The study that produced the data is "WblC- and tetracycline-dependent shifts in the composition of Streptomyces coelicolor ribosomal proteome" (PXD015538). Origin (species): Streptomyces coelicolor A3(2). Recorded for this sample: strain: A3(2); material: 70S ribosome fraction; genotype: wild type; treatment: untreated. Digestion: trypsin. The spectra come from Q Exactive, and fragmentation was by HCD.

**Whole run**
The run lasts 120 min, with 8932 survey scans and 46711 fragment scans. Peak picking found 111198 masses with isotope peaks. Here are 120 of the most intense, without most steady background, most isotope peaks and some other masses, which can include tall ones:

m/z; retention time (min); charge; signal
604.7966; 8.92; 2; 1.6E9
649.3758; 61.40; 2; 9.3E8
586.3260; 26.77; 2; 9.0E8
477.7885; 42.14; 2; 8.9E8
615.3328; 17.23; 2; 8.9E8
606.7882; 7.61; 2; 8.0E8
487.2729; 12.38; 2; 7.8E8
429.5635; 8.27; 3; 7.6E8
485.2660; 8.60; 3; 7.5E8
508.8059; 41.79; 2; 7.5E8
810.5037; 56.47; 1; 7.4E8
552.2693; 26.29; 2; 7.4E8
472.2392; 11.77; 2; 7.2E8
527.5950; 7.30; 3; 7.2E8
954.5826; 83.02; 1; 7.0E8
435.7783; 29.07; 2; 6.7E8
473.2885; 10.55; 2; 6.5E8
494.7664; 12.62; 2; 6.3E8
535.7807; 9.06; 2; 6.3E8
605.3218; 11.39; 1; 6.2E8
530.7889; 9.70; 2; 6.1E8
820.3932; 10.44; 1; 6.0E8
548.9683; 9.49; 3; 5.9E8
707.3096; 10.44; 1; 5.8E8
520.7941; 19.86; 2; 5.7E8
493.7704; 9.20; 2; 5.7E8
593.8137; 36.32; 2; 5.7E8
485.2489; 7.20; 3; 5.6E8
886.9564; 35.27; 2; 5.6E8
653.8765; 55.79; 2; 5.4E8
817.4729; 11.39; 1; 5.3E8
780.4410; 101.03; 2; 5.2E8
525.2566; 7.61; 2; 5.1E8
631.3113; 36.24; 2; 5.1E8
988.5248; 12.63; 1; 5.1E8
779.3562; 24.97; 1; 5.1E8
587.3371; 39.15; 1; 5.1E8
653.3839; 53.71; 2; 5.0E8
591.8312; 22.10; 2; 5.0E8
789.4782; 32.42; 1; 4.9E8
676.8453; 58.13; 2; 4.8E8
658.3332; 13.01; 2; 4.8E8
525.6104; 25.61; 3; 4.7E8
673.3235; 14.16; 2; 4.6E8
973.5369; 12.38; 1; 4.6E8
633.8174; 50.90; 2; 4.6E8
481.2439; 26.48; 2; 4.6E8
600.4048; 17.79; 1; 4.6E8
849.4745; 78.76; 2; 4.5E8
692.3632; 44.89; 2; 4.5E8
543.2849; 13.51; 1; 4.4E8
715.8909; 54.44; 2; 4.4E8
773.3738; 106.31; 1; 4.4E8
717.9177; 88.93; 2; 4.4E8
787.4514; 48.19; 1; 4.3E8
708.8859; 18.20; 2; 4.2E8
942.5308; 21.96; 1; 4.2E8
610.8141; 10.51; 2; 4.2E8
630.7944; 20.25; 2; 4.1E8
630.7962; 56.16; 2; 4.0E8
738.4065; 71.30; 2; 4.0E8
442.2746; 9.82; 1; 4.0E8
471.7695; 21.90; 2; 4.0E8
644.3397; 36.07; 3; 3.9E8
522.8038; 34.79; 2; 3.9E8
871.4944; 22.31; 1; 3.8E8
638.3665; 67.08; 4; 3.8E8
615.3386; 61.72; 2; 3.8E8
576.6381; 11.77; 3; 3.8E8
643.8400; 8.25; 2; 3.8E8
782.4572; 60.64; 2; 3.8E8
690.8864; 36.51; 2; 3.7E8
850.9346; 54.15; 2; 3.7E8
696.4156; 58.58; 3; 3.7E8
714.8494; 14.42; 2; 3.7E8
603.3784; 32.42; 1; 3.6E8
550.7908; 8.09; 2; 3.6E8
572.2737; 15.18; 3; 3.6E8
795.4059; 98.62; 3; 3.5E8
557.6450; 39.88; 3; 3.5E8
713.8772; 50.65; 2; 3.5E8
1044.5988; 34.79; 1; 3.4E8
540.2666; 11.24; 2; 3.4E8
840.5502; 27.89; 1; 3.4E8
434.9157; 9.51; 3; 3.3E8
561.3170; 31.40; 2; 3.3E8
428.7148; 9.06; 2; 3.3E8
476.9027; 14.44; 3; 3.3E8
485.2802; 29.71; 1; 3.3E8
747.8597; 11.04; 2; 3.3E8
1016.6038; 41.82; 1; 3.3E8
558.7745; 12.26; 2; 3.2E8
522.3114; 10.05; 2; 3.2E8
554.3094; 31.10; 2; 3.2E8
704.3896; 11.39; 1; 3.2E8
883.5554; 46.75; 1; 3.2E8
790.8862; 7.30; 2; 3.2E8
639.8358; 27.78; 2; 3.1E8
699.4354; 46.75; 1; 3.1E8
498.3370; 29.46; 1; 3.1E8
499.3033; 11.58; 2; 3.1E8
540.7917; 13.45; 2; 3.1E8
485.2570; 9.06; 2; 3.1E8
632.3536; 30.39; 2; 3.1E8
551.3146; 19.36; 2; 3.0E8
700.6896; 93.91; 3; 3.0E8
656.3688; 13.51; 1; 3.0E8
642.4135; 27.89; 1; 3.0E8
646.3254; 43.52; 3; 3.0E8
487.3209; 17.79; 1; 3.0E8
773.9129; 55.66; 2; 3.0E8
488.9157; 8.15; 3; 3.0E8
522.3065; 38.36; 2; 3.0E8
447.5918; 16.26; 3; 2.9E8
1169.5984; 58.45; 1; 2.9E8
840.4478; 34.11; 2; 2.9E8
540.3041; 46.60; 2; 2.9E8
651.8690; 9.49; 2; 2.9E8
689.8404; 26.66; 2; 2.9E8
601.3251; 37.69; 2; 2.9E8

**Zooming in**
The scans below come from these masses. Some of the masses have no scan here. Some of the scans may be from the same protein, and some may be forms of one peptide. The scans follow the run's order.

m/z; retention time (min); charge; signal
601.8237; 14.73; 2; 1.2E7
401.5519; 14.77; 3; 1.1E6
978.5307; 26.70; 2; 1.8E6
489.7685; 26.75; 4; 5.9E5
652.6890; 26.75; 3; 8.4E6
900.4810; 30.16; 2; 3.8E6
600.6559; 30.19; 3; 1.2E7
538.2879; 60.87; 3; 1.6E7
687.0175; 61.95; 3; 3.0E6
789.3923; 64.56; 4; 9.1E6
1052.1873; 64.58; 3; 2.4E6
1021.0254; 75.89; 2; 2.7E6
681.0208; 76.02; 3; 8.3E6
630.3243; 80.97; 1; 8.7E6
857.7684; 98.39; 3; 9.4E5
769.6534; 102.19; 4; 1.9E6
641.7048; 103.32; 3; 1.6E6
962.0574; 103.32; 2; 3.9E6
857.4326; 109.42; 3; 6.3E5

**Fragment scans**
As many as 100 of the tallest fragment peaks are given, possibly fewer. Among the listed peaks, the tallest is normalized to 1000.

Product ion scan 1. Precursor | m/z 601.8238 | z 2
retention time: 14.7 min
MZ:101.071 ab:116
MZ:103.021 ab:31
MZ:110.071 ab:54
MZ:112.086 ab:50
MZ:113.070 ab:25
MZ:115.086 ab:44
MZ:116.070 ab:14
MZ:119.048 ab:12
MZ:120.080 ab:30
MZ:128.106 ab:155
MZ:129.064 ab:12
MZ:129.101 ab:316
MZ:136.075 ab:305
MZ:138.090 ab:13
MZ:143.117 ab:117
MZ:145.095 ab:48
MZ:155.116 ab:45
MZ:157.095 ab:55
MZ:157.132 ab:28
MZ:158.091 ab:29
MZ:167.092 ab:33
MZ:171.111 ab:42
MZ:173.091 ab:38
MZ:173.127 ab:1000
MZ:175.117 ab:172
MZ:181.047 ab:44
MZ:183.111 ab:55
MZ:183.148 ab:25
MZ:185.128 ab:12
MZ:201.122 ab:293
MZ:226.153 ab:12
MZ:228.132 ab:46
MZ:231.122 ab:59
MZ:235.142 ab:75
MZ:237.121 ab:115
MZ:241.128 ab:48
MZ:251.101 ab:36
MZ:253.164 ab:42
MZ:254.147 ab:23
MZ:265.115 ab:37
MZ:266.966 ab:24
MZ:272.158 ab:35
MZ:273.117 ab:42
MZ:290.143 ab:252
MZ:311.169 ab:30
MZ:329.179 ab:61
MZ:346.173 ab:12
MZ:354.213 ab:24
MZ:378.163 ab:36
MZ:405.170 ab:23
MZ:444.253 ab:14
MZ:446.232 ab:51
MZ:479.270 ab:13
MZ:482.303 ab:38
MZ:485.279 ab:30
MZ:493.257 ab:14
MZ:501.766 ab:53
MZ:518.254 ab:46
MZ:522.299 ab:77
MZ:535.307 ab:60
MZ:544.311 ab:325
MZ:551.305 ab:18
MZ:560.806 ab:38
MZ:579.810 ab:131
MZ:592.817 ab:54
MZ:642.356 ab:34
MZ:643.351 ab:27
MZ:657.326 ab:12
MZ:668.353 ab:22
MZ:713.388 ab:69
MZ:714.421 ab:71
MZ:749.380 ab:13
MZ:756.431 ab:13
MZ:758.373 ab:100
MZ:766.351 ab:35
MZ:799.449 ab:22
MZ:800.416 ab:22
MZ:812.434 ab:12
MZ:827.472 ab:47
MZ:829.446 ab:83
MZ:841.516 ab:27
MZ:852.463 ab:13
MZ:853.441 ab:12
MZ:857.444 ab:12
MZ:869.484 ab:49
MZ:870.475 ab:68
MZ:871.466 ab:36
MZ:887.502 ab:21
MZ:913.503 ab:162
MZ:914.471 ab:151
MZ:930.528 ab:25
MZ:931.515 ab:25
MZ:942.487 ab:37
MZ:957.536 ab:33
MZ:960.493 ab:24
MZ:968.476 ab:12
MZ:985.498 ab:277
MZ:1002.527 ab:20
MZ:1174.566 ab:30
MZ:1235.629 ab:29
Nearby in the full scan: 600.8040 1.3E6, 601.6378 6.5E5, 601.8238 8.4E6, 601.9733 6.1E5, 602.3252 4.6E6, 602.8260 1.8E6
Candidate: TVAGVTRIDRD
Certainty: firm
Not ruled out: none close
From: Phosphatidylserine decarboxylase proenzyme (psd, Q9ZBK6)
Fragment assignments: {"a2": 173.127, "internal-GV-CO": 129.101, "b2": 201.122, "y9-NH3": 985.498, "y2": 290.143, "b9": 913.503, "internal-VA-CO": 143.117, "internal-AG-CO": 101.071, "y6-NH3": 758.373, "b4": 329.179, "b10++": 535.307, "b2-H2O": 183.111, "internal-GV": 157.095, "parent-H2O++": 592.817, "y9++": 501.766, "immonium R-NH3": 112.086, "y4": 518.254, "internal-VAG": 228.132, "y2-NH3": 273.117, "internal-VA": 171.111, "b3": 272.158, "b4-H2O": 311.169, "b3-H2O": 254.147, "y3": 405.170, "y9": 1002.527, "y10++": 551.305, "y9-NH3++": 493.257, "y7-NH3": 857.444, "y5-NH3": 657.326, "internal-AG": 129.064}

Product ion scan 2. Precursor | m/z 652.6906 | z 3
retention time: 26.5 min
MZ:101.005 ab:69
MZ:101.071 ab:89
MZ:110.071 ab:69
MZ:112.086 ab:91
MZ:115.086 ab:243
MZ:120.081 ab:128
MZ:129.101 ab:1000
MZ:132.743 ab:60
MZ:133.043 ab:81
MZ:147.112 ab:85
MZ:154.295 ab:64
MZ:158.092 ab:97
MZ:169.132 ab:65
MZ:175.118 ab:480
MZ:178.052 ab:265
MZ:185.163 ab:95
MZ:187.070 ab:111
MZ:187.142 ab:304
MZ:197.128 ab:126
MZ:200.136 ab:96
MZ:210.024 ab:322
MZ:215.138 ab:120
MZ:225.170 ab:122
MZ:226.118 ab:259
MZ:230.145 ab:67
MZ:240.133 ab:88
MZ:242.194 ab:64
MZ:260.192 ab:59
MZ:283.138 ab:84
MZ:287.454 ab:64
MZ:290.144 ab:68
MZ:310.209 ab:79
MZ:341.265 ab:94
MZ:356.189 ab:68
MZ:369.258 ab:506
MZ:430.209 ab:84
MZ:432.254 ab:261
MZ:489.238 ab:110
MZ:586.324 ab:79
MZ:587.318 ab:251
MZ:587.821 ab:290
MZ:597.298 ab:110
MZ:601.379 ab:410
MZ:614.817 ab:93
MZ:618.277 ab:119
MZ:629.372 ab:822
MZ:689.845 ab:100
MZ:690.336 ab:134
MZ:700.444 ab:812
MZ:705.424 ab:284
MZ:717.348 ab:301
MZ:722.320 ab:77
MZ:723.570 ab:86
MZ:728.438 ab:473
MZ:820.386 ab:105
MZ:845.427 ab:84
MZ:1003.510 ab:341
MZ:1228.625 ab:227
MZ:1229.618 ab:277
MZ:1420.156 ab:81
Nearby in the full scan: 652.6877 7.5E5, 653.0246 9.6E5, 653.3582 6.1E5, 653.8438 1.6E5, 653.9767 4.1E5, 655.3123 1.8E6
Candidate: RIVPYVPQGTKVEQGER
Certainty: firm
Not ruled out: none close
From: Phosphatidylserine decarboxylase proenzyme (psd, Q9ZBK6)
Fragment assignments: {"b5": 629.372, "a6": 700.444, "b3": 369.258, "y1": 175.118, "b6": 728.438, "a5": 601.379, "y9": 1003.510, "y6": 717.348, "y11 isotope": 1229.618, "y11": 1228.625, "y5": 618.277, "y4": 489.238, "y1-NH3": 158.092, "a3": 341.265, "y11++": 614.817, "immonium R-NH3": 112.086, "immonium Q": 101.071, "internal-PQG": 283.138, "internal-IVP": 310.209, "a2": 242.194}

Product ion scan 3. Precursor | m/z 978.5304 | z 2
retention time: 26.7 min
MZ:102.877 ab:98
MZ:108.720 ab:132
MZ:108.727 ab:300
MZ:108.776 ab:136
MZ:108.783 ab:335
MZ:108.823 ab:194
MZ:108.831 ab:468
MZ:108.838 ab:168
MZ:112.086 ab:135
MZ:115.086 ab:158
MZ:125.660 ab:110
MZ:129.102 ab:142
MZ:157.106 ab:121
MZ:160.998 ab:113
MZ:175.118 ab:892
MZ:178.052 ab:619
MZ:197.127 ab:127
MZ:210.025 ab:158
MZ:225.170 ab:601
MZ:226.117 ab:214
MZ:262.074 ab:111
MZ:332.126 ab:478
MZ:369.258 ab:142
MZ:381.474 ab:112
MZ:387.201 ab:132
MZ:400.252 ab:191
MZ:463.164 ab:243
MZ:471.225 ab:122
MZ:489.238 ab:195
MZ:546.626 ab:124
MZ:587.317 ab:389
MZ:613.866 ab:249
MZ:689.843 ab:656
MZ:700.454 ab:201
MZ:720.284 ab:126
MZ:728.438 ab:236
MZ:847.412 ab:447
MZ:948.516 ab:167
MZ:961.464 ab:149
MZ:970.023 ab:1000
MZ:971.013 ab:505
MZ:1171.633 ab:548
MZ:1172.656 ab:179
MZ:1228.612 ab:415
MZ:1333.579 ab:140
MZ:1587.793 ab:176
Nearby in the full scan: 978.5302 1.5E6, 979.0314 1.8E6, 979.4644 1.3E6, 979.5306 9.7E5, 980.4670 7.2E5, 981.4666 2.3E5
Same neutral mass as scan 2, in a different charge state and at about the same time. The peaks in common include scan 2's b3, b6, y1, y4 and y11.
Candidate: RIVPYVPQGTKVEQGER
Certainty: good
Not ruled out: none close
From: Phosphatidylserine decarboxylase proenzyme (psd, Q9ZBK6)
Fragment assignments: {"parent-NH3++": 970.023, "y1": 175.118, "y11": 1228.612, "b6": 728.438, "y4": 489.238, "y14": 1587.793, "b3": 369.258, "immonium R-NH3": 112.086, "y4-H2O": 471.225, "y1-H2O": 157.106}

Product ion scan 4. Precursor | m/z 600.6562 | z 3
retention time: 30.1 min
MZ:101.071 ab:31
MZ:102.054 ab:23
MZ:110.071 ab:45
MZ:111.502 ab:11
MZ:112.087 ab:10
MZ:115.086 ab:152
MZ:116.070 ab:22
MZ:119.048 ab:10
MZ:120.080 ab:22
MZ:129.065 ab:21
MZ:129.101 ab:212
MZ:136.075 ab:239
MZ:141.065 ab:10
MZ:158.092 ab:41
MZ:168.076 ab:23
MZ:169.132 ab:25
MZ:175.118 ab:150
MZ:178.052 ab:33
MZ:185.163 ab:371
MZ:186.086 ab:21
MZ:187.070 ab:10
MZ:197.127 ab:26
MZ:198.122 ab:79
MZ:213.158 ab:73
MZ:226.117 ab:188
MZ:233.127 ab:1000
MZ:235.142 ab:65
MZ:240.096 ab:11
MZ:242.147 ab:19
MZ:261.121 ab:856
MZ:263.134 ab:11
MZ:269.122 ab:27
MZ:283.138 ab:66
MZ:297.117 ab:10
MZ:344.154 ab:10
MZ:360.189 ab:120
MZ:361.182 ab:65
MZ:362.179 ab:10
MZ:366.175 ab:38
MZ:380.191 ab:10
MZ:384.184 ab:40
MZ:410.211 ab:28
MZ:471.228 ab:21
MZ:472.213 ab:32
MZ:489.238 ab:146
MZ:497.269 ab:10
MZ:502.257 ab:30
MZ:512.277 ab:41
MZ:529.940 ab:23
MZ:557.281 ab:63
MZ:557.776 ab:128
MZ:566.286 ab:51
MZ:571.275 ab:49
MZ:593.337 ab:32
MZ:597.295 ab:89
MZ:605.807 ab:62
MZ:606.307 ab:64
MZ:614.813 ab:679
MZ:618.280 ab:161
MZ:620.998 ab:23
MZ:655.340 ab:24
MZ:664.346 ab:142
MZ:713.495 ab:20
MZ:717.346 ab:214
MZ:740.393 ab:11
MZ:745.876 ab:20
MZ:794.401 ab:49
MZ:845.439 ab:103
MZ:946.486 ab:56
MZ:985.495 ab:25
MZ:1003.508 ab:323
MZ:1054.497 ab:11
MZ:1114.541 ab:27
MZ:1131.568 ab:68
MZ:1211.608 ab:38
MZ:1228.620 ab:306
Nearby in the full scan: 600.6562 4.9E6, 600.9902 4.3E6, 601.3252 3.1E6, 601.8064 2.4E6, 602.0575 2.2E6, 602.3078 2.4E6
Compared with scan 3, the neutral mass is about 156.10 Da lighter. Recurring here: scan 3's y1, y4 and y11. Moved by the same mass: that scan's b3 to 213.158 (b2 here).
Candidate: IVPYVPQGTKVEQGER
Certainty: firm
Not ruled out: none close
From: Phosphatidylserine decarboxylase proenzyme (psd, Q9ZBK6)
Fragment assignments: {"internal-PY-CO": 233.127, "internal-PY": 261.121, "y11++": 614.813, "a2": 185.163, "y9": 1003.508, "y11": 1228.620, "immonium Y": 136.075, "y6": 717.346, "internal-PQ": 226.117, "y5": 618.280, "y1": 175.118, "y4": 489.238, "y12++": 664.346, "y10-NH3++": 557.776, "internal-VPY": 360.189, "y7": 845.439, "internal-PQ-CO": 198.122, "b2": 213.158, "y10": 1131.568, "internal-PQG": 283.138, "y3": 361.182, "y11-H2O++ isotope": 606.307, "y10-H2O++": 557.281, "y11-H2O++": 605.807, "y8": 946.486, "y10++": 566.286, "y14++": 794.401, "y1-NH3": 158.092, "internal-PQGTK": 512.277, "internal-PQGT": 384.184, "y4-NH3": 472.213, "immonium Q": 101.071, "y9++": 502.257, "y10-NH3": 1114.541, "internal-VP": 197.127, "y9-H2O": 985.495, "internal-VP-CO": 169.132, "y12-H2O++": 655.340, "y14+++": 529.940, "immonium E": 102.054, "y4-H2O": 471.228, "internal-QG": 186.086, "y13++": 745.876, "b14-NH3++": 740.393, "y3-NH3": 344.154, "immonium R-NH3": 112.087, "internal-GE": 187.070}

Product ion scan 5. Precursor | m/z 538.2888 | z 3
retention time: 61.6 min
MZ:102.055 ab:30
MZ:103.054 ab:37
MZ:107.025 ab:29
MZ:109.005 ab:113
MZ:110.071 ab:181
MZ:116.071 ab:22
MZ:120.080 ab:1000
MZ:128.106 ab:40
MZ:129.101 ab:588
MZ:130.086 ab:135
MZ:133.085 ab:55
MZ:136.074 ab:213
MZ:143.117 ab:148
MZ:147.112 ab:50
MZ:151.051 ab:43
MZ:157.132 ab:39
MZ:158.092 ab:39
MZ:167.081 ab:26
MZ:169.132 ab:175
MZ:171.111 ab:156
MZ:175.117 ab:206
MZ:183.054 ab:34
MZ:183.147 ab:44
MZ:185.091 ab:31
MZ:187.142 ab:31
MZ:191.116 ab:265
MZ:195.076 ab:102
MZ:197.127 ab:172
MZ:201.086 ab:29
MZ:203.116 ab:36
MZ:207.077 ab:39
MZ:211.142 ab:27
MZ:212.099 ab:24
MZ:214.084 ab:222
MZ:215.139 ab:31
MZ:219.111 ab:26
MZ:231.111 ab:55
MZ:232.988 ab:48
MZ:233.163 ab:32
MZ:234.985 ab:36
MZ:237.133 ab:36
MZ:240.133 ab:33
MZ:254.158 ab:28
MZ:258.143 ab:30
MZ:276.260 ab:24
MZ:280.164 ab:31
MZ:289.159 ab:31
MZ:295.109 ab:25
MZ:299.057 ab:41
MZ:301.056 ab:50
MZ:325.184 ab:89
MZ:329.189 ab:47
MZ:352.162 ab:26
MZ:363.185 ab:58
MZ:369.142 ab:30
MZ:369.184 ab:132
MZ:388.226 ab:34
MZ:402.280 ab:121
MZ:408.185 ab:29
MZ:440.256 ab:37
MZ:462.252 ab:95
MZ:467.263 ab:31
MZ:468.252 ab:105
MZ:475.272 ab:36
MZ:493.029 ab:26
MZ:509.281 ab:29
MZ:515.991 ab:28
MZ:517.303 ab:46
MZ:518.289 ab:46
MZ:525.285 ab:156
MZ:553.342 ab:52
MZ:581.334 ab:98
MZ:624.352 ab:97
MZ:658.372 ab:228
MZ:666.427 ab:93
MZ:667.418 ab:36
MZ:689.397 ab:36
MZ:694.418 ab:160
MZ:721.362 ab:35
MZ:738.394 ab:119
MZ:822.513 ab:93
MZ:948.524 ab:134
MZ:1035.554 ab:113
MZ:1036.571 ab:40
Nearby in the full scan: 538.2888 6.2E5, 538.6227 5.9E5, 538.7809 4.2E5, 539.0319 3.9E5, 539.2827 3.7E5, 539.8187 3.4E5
Candidate: VAIFM(+15.99)SPLNVHVNR
Certainty: firm
Not ruled out: none close
From: Phosphatidylserine decarboxylase proenzyme (psd, Q9ZBK6)
Fragment assignments: {"immonium F": 120.080, "y1": 175.117, "immonium H": 110.071, "b2": 171.111, "y4": 525.285, "a2": 143.117, "y8": 948.524, "y6": 738.394, "y9": 1035.554, "y5": 624.352, "internal-PLN": 325.184, "y9++": 518.289, "y1-NH3": 158.092, "y6-NH3": 721.362, "y3": 388.226, "y2": 289.159, "y9-H2O++": 509.281}

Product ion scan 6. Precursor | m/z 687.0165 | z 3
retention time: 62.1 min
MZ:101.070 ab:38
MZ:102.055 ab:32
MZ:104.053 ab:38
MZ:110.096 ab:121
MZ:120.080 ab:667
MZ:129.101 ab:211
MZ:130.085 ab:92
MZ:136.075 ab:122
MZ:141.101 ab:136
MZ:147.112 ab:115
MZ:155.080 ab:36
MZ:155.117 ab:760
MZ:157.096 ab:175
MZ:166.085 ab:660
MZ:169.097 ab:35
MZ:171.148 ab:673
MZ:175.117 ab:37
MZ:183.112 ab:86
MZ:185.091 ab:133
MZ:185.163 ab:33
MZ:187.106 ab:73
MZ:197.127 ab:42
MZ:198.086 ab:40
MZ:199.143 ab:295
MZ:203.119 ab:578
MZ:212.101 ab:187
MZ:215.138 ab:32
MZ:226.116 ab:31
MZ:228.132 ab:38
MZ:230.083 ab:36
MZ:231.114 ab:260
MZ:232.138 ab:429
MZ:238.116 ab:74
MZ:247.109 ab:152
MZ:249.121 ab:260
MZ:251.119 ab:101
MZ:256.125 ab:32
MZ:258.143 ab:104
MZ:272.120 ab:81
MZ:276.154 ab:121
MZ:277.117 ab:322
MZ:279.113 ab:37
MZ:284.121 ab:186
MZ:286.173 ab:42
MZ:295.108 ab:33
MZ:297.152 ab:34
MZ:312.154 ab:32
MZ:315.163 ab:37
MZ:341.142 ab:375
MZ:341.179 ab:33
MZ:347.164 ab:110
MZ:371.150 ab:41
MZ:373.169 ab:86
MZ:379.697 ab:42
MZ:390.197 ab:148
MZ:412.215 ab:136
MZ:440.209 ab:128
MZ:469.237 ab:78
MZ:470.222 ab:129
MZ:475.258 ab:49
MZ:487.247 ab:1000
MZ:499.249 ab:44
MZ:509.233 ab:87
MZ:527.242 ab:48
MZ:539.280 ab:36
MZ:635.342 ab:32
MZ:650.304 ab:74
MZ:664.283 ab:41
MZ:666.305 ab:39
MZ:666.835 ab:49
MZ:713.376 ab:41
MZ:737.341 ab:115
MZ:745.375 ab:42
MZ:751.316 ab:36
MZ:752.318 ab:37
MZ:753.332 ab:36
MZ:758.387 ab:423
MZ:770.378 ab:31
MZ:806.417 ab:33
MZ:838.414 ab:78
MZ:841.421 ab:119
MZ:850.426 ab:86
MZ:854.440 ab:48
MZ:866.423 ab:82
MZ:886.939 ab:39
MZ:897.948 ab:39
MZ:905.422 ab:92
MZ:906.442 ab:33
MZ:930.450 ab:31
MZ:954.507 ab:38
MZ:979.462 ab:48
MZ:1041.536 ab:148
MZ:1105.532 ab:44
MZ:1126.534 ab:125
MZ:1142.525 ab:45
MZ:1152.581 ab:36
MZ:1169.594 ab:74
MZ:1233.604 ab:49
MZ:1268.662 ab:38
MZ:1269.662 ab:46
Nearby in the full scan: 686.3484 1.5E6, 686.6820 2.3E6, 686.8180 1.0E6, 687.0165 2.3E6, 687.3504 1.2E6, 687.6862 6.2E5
Candidate: VVSPADGVVQSIM(+15.99)PWKDGR as its M+2 isotope
Certainty: good
Not ruled out: VVSPADGVVQ(+0.98)SIM(+15.99)PWKDGR as its M+1 isotope - speculative
Either deamidation, or the instrument picked a heavier isotope.
From: Phosphatidylserine decarboxylase proenzyme (psd, Q9ZBK6)
Fragment assignments (top candidate): {"a2": 171.148, "y2": 232.138, "y6": 758.387, "b2": 199.143, "y9-CH4SO": 1041.536, "y7-CH4SO": 841.421, "y3": 347.164, "y7": 905.422, "y10-CH4SO": 1169.594, "y11++": 666.835, "y4": 475.258, "y11-CH4SO isotope": 1269.662, "y9": 1105.532, "y6++": 379.697, "b3": 286.173, "y11-CH4SO": 1268.662, "immonium Q": 101.070, "immonium M": 104.053, "y8-CH4SO": 954.507, "y1": 175.117}

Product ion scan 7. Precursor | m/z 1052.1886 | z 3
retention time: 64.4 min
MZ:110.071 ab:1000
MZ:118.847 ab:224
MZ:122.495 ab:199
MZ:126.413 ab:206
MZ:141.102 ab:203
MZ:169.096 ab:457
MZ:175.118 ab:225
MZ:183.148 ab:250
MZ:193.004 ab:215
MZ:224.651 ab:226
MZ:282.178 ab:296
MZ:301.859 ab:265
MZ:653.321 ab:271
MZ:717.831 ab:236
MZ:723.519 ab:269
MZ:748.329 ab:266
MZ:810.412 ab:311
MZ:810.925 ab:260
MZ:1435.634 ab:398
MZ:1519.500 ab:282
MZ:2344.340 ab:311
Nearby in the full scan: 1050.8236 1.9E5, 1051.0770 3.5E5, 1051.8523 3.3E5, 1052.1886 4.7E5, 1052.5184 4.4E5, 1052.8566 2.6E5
Candidate: APLAGTVTSVEHVPGGFVPAFNKESENNER as its M+1 isotope
Certainty: tentative
Not ruled out: APLAGTVTSVEHVPGGFVPAFN(+0.98)KESENNER - speculative
Either deamidation, or the instrument picked a heavier isotope.
From: Phosphatidylserine decarboxylase proenzyme (psd, Q9ZBK6), if the peptide is right
Fragment assignments (top candidate): {"immonium H": 110.071, "b2": 169.096, "b3": 282.178, "y6": 748.329, "b17++": 810.925, "y12++": 717.831, "y1": 175.118, "a2": 141.102}

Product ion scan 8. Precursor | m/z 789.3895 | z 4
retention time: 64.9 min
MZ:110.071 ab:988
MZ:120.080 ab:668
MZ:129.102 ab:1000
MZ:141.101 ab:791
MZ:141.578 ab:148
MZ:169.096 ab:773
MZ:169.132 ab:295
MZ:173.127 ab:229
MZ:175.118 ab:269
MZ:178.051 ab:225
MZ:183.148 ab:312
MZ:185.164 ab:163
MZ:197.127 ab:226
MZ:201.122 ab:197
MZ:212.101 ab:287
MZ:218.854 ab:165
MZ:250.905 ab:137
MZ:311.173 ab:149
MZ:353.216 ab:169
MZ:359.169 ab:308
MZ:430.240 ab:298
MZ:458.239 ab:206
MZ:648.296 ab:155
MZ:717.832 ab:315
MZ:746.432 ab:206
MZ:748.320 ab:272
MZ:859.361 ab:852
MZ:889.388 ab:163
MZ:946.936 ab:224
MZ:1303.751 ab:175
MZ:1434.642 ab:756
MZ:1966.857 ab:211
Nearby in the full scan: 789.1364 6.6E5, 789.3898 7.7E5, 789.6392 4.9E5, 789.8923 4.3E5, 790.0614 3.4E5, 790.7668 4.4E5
Candidate: APLAGTVTSVEHVPGGFVPAFNKESENNER as its M+1 isotope
Certainty: tentative
Not ruled out: none close
From: Phosphatidylserine decarboxylase proenzyme (psd, Q9ZBK6), if the peptide is right
Fragment assignments: {"immonium H": 110.071, "y7-H2O": 859.361, "a2": 141.101, "b2": 169.096, "y12": 1434.642, "immonium F": 120.080, "y12++": 717.832, "internal-PGGF": 359.169, "internal-VP-CO": 169.132, "internal-PGG": 212.101, "y6": 748.320, "y1": 175.118, "internal-TV-CO": 173.127, "internal-VP": 197.127, "internal-PGGFV": 458.239, "internal-TV": 201.122, "b4": 353.216, "y16-NH3++": 889.388}

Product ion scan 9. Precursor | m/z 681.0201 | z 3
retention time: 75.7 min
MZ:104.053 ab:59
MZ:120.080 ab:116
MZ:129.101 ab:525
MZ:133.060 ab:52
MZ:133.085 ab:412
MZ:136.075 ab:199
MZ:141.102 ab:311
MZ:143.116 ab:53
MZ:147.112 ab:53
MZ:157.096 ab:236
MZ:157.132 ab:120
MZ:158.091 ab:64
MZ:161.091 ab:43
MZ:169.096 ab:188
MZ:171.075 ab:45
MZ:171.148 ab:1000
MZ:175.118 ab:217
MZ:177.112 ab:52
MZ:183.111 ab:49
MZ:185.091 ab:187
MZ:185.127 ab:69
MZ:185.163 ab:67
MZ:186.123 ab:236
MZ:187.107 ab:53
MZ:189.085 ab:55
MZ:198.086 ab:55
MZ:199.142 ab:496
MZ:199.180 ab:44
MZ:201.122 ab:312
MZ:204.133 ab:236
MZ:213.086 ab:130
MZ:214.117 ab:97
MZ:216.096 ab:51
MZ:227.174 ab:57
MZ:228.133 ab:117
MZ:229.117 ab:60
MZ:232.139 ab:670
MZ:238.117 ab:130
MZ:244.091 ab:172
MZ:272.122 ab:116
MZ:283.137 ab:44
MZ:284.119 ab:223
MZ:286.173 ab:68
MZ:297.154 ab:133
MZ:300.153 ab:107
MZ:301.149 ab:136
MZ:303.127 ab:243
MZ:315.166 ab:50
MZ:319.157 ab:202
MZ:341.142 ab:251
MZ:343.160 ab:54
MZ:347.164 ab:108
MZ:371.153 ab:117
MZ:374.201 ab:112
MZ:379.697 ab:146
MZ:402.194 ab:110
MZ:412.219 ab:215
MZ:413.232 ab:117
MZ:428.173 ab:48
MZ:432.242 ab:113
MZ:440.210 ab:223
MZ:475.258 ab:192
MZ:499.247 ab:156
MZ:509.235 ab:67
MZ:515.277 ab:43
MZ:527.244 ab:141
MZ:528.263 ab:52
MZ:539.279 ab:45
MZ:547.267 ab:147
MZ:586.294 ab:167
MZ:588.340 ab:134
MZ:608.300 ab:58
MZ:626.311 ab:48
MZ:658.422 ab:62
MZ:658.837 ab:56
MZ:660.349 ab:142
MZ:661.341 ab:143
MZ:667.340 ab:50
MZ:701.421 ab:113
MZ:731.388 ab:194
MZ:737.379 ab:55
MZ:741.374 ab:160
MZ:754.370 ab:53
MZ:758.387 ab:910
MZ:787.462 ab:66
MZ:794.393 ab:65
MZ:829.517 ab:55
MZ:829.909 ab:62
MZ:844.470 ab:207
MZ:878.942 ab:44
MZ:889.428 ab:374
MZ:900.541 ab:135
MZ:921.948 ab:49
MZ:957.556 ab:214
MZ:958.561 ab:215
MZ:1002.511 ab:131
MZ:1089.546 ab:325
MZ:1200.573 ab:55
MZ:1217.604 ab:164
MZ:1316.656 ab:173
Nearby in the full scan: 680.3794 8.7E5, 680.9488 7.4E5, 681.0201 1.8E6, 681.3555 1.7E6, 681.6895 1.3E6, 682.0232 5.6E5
Candidate: VVSPADGVVQSIMPWKDGR
Certainty: firm
Not ruled out: none close
From: Phosphatidylserine decarboxylase proenzyme (psd, Q9ZBK6)
Fragment assignments: {"a2": 171.148, "y6": 758.387, "y2": 232.139, "b2": 199.142, "y7": 889.428, "y9": 1089.546, "internal-PADG": 341.142, "internal-PADGV": 440.210, "y1": 175.118, "y4": 475.258, "y11": 1316.656, "internal-ADG": 244.091, "y10": 1217.604, "y6++": 379.697, "y5": 661.341, "internal-KDG": 301.149, "internal-VQS-H2O": 297.154, "y8": 1002.511, "internal-SPAD": 371.153, "internal-DGV": 272.122, "y3": 347.164, "b3": 286.173, "y14++": 794.393, "y1-NH3": 158.091, "y15++": 829.909, "immonium M": 104.053, "b7-H2O": 608.300, "y11++": 658.837, "y10-NH3": 1200.573, "internal-ADGV": 343.160, "internal-IMPW": 528.263, "internal-VQS": 315.166, "y17++": 921.948, "b7": 626.311, "internal-PADGVV": 539.279}

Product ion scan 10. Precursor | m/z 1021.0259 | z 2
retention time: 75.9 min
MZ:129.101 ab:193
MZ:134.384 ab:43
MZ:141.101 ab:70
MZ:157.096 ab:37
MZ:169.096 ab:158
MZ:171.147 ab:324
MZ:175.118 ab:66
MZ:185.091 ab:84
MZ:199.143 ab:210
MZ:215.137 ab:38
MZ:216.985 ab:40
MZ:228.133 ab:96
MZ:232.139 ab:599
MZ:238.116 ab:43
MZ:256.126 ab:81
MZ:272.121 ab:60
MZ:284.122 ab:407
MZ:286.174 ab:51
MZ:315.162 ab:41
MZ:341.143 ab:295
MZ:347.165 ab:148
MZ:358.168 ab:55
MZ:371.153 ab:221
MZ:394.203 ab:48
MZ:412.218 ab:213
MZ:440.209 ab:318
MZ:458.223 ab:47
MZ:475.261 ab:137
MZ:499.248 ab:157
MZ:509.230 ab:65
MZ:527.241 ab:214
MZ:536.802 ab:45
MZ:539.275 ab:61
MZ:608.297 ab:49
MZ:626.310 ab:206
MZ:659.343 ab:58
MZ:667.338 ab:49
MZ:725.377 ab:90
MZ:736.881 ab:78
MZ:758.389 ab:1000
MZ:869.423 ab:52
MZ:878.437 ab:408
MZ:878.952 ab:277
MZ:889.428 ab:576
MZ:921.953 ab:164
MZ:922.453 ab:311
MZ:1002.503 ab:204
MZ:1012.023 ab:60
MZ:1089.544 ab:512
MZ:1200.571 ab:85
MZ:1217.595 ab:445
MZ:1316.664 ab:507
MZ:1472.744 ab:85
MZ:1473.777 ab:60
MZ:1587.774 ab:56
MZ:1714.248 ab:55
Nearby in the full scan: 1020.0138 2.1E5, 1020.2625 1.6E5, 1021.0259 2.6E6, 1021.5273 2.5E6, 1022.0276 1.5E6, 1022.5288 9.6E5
Same neutral mass as scan 9, at another charge and at about the same time. Shared peaks include that scan's y4, y6, y7, y8, y9, y10, y11 and y17++.
Candidate: VVSPADGVVQSIMPWKDGR
Certainty: firm
Not ruled out: none close
From: Phosphatidylserine decarboxylase proenzyme (psd, Q9ZBK6)
Fragment assignments: {"y6": 758.389, "y2": 232.139, "y7": 889.428, "y9": 1089.544, "y11": 1316.664, "y10": 1217.595, "y16++": 878.437, "internal-PAD": 284.122, "a2": 171.147, "internal-PADGV": 440.209, "y17++ isotope": 922.453, "internal-PADG": 341.143, "internal-SPAD": 371.153, "b2": 199.143, "b7": 626.310, "y8": 1002.503, "internal-GV-CO": 129.101, "y17++": 921.953, "internal-PA": 169.096, "y3": 347.165, "y4": 475.261, "internal-VQ": 228.133, "b8": 725.377, "y13": 1472.744, "y10-NH3": 1200.571, "internal-SP": 185.091, "internal-SPA": 256.126, "y13++": 736.881, "internal-PA-CO": 141.101, "y1": 175.118, "internal-PADGVV": 539.275, "internal-DGV": 272.121, "parent-H2O++": 1012.023, "y14": 1587.774, "b3": 286.174, "b7-H2O": 608.297, "internal-SPA-H2O": 238.116, "internal-VQS": 315.162, "internal-GV": 157.096}

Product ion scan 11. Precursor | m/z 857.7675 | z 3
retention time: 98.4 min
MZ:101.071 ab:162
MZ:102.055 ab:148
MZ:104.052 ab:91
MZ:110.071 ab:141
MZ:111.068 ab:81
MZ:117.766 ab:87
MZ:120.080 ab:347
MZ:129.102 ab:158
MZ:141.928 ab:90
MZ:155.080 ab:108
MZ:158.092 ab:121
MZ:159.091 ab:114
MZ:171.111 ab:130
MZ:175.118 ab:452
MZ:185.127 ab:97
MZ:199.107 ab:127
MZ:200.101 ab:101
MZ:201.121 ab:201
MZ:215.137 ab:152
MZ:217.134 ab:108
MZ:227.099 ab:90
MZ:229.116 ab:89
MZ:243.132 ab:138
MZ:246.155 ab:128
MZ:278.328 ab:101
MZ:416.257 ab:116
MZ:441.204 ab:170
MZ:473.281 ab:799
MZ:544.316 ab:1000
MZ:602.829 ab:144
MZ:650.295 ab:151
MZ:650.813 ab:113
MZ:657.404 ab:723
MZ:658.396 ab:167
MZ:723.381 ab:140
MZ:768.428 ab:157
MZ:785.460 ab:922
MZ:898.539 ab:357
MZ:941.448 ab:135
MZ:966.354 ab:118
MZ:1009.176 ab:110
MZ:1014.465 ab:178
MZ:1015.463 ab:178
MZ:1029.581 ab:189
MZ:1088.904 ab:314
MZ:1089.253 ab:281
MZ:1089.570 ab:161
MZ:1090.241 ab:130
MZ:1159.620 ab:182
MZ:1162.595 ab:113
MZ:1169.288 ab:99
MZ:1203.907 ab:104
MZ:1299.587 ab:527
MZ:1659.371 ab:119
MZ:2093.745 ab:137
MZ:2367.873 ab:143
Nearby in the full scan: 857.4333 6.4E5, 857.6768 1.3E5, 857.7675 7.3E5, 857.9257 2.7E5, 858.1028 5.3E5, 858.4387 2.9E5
Candidate: VVWHFDTELGDIEMIQIAGAVAR as its M+1 isotope
Certainty: firm
Not ruled out: none close
From: Phosphatidylserine decarboxylase proenzyme (psd, Q9ZBK6)
Fragment assignments: {"y6": 544.316, "y8": 785.460, "y5": 473.281, "y7": 657.404, "b11": 1299.587, "y1": 175.118, "y9": 898.539, "immonium F": 120.080, "internal-DI-CO": 201.121, "y10": 1029.581, "b8 isotope": 1015.463, "b8": 1014.465, "immonium Q": 101.071, "y8-NH3": 768.428, "internal-EL-CO": 215.137, "b11++": 650.295, "immonium E": 102.055, "immonium H": 110.071, "internal-EL": 243.132, "internal-LG": 171.111, "y2": 246.155, "y1-NH3": 158.092, "y4": 416.257, "immonium W": 159.091, "internal-AGA": 200.101, "internal-IA": 185.127, "immonium M": 104.052, "internal-DI": 229.116}

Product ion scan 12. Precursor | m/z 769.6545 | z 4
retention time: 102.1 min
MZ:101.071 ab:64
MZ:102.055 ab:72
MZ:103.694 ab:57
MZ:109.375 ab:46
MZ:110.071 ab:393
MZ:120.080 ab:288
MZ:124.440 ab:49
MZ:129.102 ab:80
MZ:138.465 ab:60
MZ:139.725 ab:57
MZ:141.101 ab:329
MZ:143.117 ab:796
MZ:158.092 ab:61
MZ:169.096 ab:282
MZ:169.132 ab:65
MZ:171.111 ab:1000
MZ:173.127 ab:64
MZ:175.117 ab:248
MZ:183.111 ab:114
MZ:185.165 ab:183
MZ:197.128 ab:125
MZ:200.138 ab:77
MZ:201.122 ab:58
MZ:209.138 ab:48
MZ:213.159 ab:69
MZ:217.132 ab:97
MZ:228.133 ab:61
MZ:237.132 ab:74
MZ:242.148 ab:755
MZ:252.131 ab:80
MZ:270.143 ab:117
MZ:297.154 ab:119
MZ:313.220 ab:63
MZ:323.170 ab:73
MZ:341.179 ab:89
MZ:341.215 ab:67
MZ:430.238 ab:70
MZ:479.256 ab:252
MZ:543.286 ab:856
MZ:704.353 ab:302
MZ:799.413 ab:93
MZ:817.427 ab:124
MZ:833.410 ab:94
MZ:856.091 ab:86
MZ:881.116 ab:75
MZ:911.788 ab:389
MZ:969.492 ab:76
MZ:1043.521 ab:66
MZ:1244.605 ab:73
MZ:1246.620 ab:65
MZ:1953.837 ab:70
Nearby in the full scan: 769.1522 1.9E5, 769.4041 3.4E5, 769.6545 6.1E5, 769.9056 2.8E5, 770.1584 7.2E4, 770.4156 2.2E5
Candidate: AVAVPATALAAGMLWFFRDPEREITQGR as its M+2 isotope
Certainty: tentative
Not ruled out: none close
From: Phosphatidylserine decarboxylase proenzyme (psd, Q9ZBK6), if the peptide is right
Fragment assignments: {"b2": 171.111, "y9++": 543.286, "a2": 143.117, "b3": 242.148, "y24+++": 911.788, "internal-PA-CO": 141.101, "immonium F": 120.080, "internal-PA": 169.096, "y1": 175.117, "internal-VP": 197.128, "internal-PAT": 270.143, "internal-PATA": 341.179, "internal-PAT-H2O": 252.131, "immonium E": 102.055, "y7++": 430.238, "b4": 341.215, "internal-VP-CO": 169.132, "immonium Q": 101.071, "a4": 313.220, "y1-NH3": 158.092}

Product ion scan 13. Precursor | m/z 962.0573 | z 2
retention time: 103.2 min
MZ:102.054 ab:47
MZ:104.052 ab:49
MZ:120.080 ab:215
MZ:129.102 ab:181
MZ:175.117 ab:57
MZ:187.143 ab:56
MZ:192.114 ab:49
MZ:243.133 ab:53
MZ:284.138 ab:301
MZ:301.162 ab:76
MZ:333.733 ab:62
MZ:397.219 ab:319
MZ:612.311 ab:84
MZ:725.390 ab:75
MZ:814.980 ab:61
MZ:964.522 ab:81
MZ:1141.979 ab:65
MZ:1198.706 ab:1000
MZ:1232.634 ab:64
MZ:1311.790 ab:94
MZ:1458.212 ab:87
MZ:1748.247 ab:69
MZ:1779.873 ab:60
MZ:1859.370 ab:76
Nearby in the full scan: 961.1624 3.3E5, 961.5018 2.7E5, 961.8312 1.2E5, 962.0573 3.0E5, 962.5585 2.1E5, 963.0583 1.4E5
Candidate: GASPWLLPTVATAAVSLLR
Certainty: tentative
Not ruled out: none close
From: Phosphatidylserine decarboxylase proenzyme (psd, Q9ZBK6), if the peptide is right
Fragment assignments: {"y12": 1198.706, "internal-PWL": 397.219, "y13": 1311.790, "b6": 612.311, "b7": 725.390, "y1": 175.117}

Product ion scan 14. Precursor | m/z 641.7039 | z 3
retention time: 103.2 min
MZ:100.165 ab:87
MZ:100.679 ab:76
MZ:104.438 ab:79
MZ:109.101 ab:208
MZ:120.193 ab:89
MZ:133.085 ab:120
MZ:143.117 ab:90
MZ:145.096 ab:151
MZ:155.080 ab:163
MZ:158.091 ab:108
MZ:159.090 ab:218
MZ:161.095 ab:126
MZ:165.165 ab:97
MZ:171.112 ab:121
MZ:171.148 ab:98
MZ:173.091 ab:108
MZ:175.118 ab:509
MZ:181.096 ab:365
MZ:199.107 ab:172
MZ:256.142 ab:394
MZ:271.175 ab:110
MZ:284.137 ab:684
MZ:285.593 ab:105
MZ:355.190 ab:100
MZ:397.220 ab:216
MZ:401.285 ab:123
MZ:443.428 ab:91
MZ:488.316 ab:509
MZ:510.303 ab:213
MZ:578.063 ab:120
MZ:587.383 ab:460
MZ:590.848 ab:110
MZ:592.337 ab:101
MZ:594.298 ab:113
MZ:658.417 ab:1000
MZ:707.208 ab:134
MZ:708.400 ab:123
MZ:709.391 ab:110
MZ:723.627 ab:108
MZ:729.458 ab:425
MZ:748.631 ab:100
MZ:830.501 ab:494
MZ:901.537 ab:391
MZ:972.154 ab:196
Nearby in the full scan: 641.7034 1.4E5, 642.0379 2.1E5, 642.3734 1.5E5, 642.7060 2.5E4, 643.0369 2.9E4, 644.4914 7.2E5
Candidate: GASPWLLPTVATAAVSLLR
Certainty: good
Not ruled out: none close
From: Phosphatidylserine decarboxylase proenzyme (psd, Q9ZBK6)
Fragment assignments: {"y6": 658.417, "internal-PW": 284.137, "y1": 175.118, "y4": 488.316, "y8": 830.501, "y5": 587.383, "y7": 729.458, "internal-PW-CO": 256.142, "y9": 901.537, "internal-PT-H2O": 181.096, "immonium W": 159.090, "internal-PWL": 397.220, "internal-PWLL": 510.303, "internal-PT": 199.107, "internal-AT-H2O": 155.080, "internal-AT-CO": 145.096, "internal-PWLLPT": 708.400, "y3": 401.285, "internal-VA": 171.112, "b6-H2O": 594.298, "y2-NH3": 271.175, "y12-H2O++": 590.848, "internal-AT": 173.091, "y1-NH3": 158.091, "internal-VA-CO": 143.117}

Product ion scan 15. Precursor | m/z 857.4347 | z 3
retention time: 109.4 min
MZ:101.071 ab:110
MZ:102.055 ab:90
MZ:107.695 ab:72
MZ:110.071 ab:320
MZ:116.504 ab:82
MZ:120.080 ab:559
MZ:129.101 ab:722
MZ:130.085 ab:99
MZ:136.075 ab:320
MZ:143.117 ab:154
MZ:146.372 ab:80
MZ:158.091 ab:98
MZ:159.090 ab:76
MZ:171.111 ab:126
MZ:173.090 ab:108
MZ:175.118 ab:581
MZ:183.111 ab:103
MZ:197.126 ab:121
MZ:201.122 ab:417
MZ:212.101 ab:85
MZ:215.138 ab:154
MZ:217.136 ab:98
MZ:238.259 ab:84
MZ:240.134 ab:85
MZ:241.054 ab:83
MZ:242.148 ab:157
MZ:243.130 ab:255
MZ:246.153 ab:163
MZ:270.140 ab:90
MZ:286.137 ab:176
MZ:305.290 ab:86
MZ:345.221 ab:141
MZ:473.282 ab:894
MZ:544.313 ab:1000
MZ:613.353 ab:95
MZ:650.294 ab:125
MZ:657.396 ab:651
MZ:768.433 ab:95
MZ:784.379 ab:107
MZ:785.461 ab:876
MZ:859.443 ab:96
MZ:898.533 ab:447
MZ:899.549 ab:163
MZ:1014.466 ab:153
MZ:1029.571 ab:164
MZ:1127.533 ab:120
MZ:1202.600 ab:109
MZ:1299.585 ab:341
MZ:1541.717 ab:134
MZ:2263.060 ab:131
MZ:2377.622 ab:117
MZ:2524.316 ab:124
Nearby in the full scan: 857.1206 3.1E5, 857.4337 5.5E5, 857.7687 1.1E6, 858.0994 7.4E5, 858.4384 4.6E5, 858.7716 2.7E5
Candidate: VVWHFDTELGDIEMIQIAGAVAR
Certainty: firm
Not ruled out: none close
From: Phosphatidylserine decarboxylase proenzyme (psd, Q9ZBK6)
Fragment assignments: {"y6": 544.313, "y5": 473.282, "y8": 785.461, "y7": 657.396, "y1": 175.118, "immonium F": 120.080, "y9": 898.533, "b11": 1299.585, "immonium H": 110.071, "internal-EL": 243.130, "internal-LGD": 286.137, "y10": 1029.571, "y2": 246.153, "internal-IQ": 242.148, "internal-LG-CO": 143.117, "internal-EL-CO": 215.138, "b8": 1014.466, "y3": 345.221, "b13": 1541.717, "internal-LG": 171.111, "b11++": 650.294, "b9": 1127.533, "immonium Q": 101.071, "b6": 784.379, "y1-NH3": 158.091, "y8-NH3": 768.433, "immonium E": 102.055, "immonium W": 159.090}

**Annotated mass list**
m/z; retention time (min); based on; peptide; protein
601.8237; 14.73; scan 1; TVAGVTRIDRD; psd
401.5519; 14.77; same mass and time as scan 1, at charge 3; TVAGVTRIDRD; psd
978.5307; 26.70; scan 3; RIVPYVPQGTKVEQGER; psd
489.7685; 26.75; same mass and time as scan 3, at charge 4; RIVPYVPQGTKVEQGER; psd
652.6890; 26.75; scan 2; RIVPYVPQGTKVEQGER; psd
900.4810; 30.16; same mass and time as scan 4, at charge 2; IVPYVPQGTKVEQGER; psd
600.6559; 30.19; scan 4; IVPYVPQGTKVEQGER; psd
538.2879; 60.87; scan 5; VAIFM(+15.99)SPLNVHVNR; psd
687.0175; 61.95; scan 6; VVSPADGVVQSIM(+15.99)PWKDGR as its M+2 isotope; psd
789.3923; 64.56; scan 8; APLAGTVTSVEHVPGGFVPAFNKESENNER as its M+1 isotope (uncertain); psd, if the peptide is right
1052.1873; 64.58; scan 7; APLAGTVTSVEHVPGGFVPAFNKESENNER as its M+1 isotope (uncertain); psd, if the peptide is right
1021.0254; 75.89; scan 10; VVSPADGVVQSIMPWKDGR; psd
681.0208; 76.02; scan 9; VVSPADGVVQSIMPWKDGR; psd
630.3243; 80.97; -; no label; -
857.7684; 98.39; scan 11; VVWHFDTELGDIEMIQIAGAVAR as its M+1 isotope; psd
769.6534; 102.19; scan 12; AVAVPATALAAGMLWFFRDPEREITQGR as its M+2 isotope (uncertain); psd, if the peptide is right
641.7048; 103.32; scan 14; GASPWLLPTVATAAVSLLR; psd
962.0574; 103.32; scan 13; GASPWLLPTVATAAVSLLR (uncertain); psd, if the peptide is right
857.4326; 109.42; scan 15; VVWHFDTELGDIEMIQIAGAVAR; psd

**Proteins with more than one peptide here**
- Scans 1, 2, 3, 4, 5, 6, 9, 10, 11, 14 and 15: 7 peptides of Phosphatidylserine decarboxylase proenzyme (psd, Q9ZBK6). These scans cover residues 21-39, 76-94, 97-110, 141-180 and 208-218 of its 218 residues. Scans 7, 8, 12 and 13 may belong here too.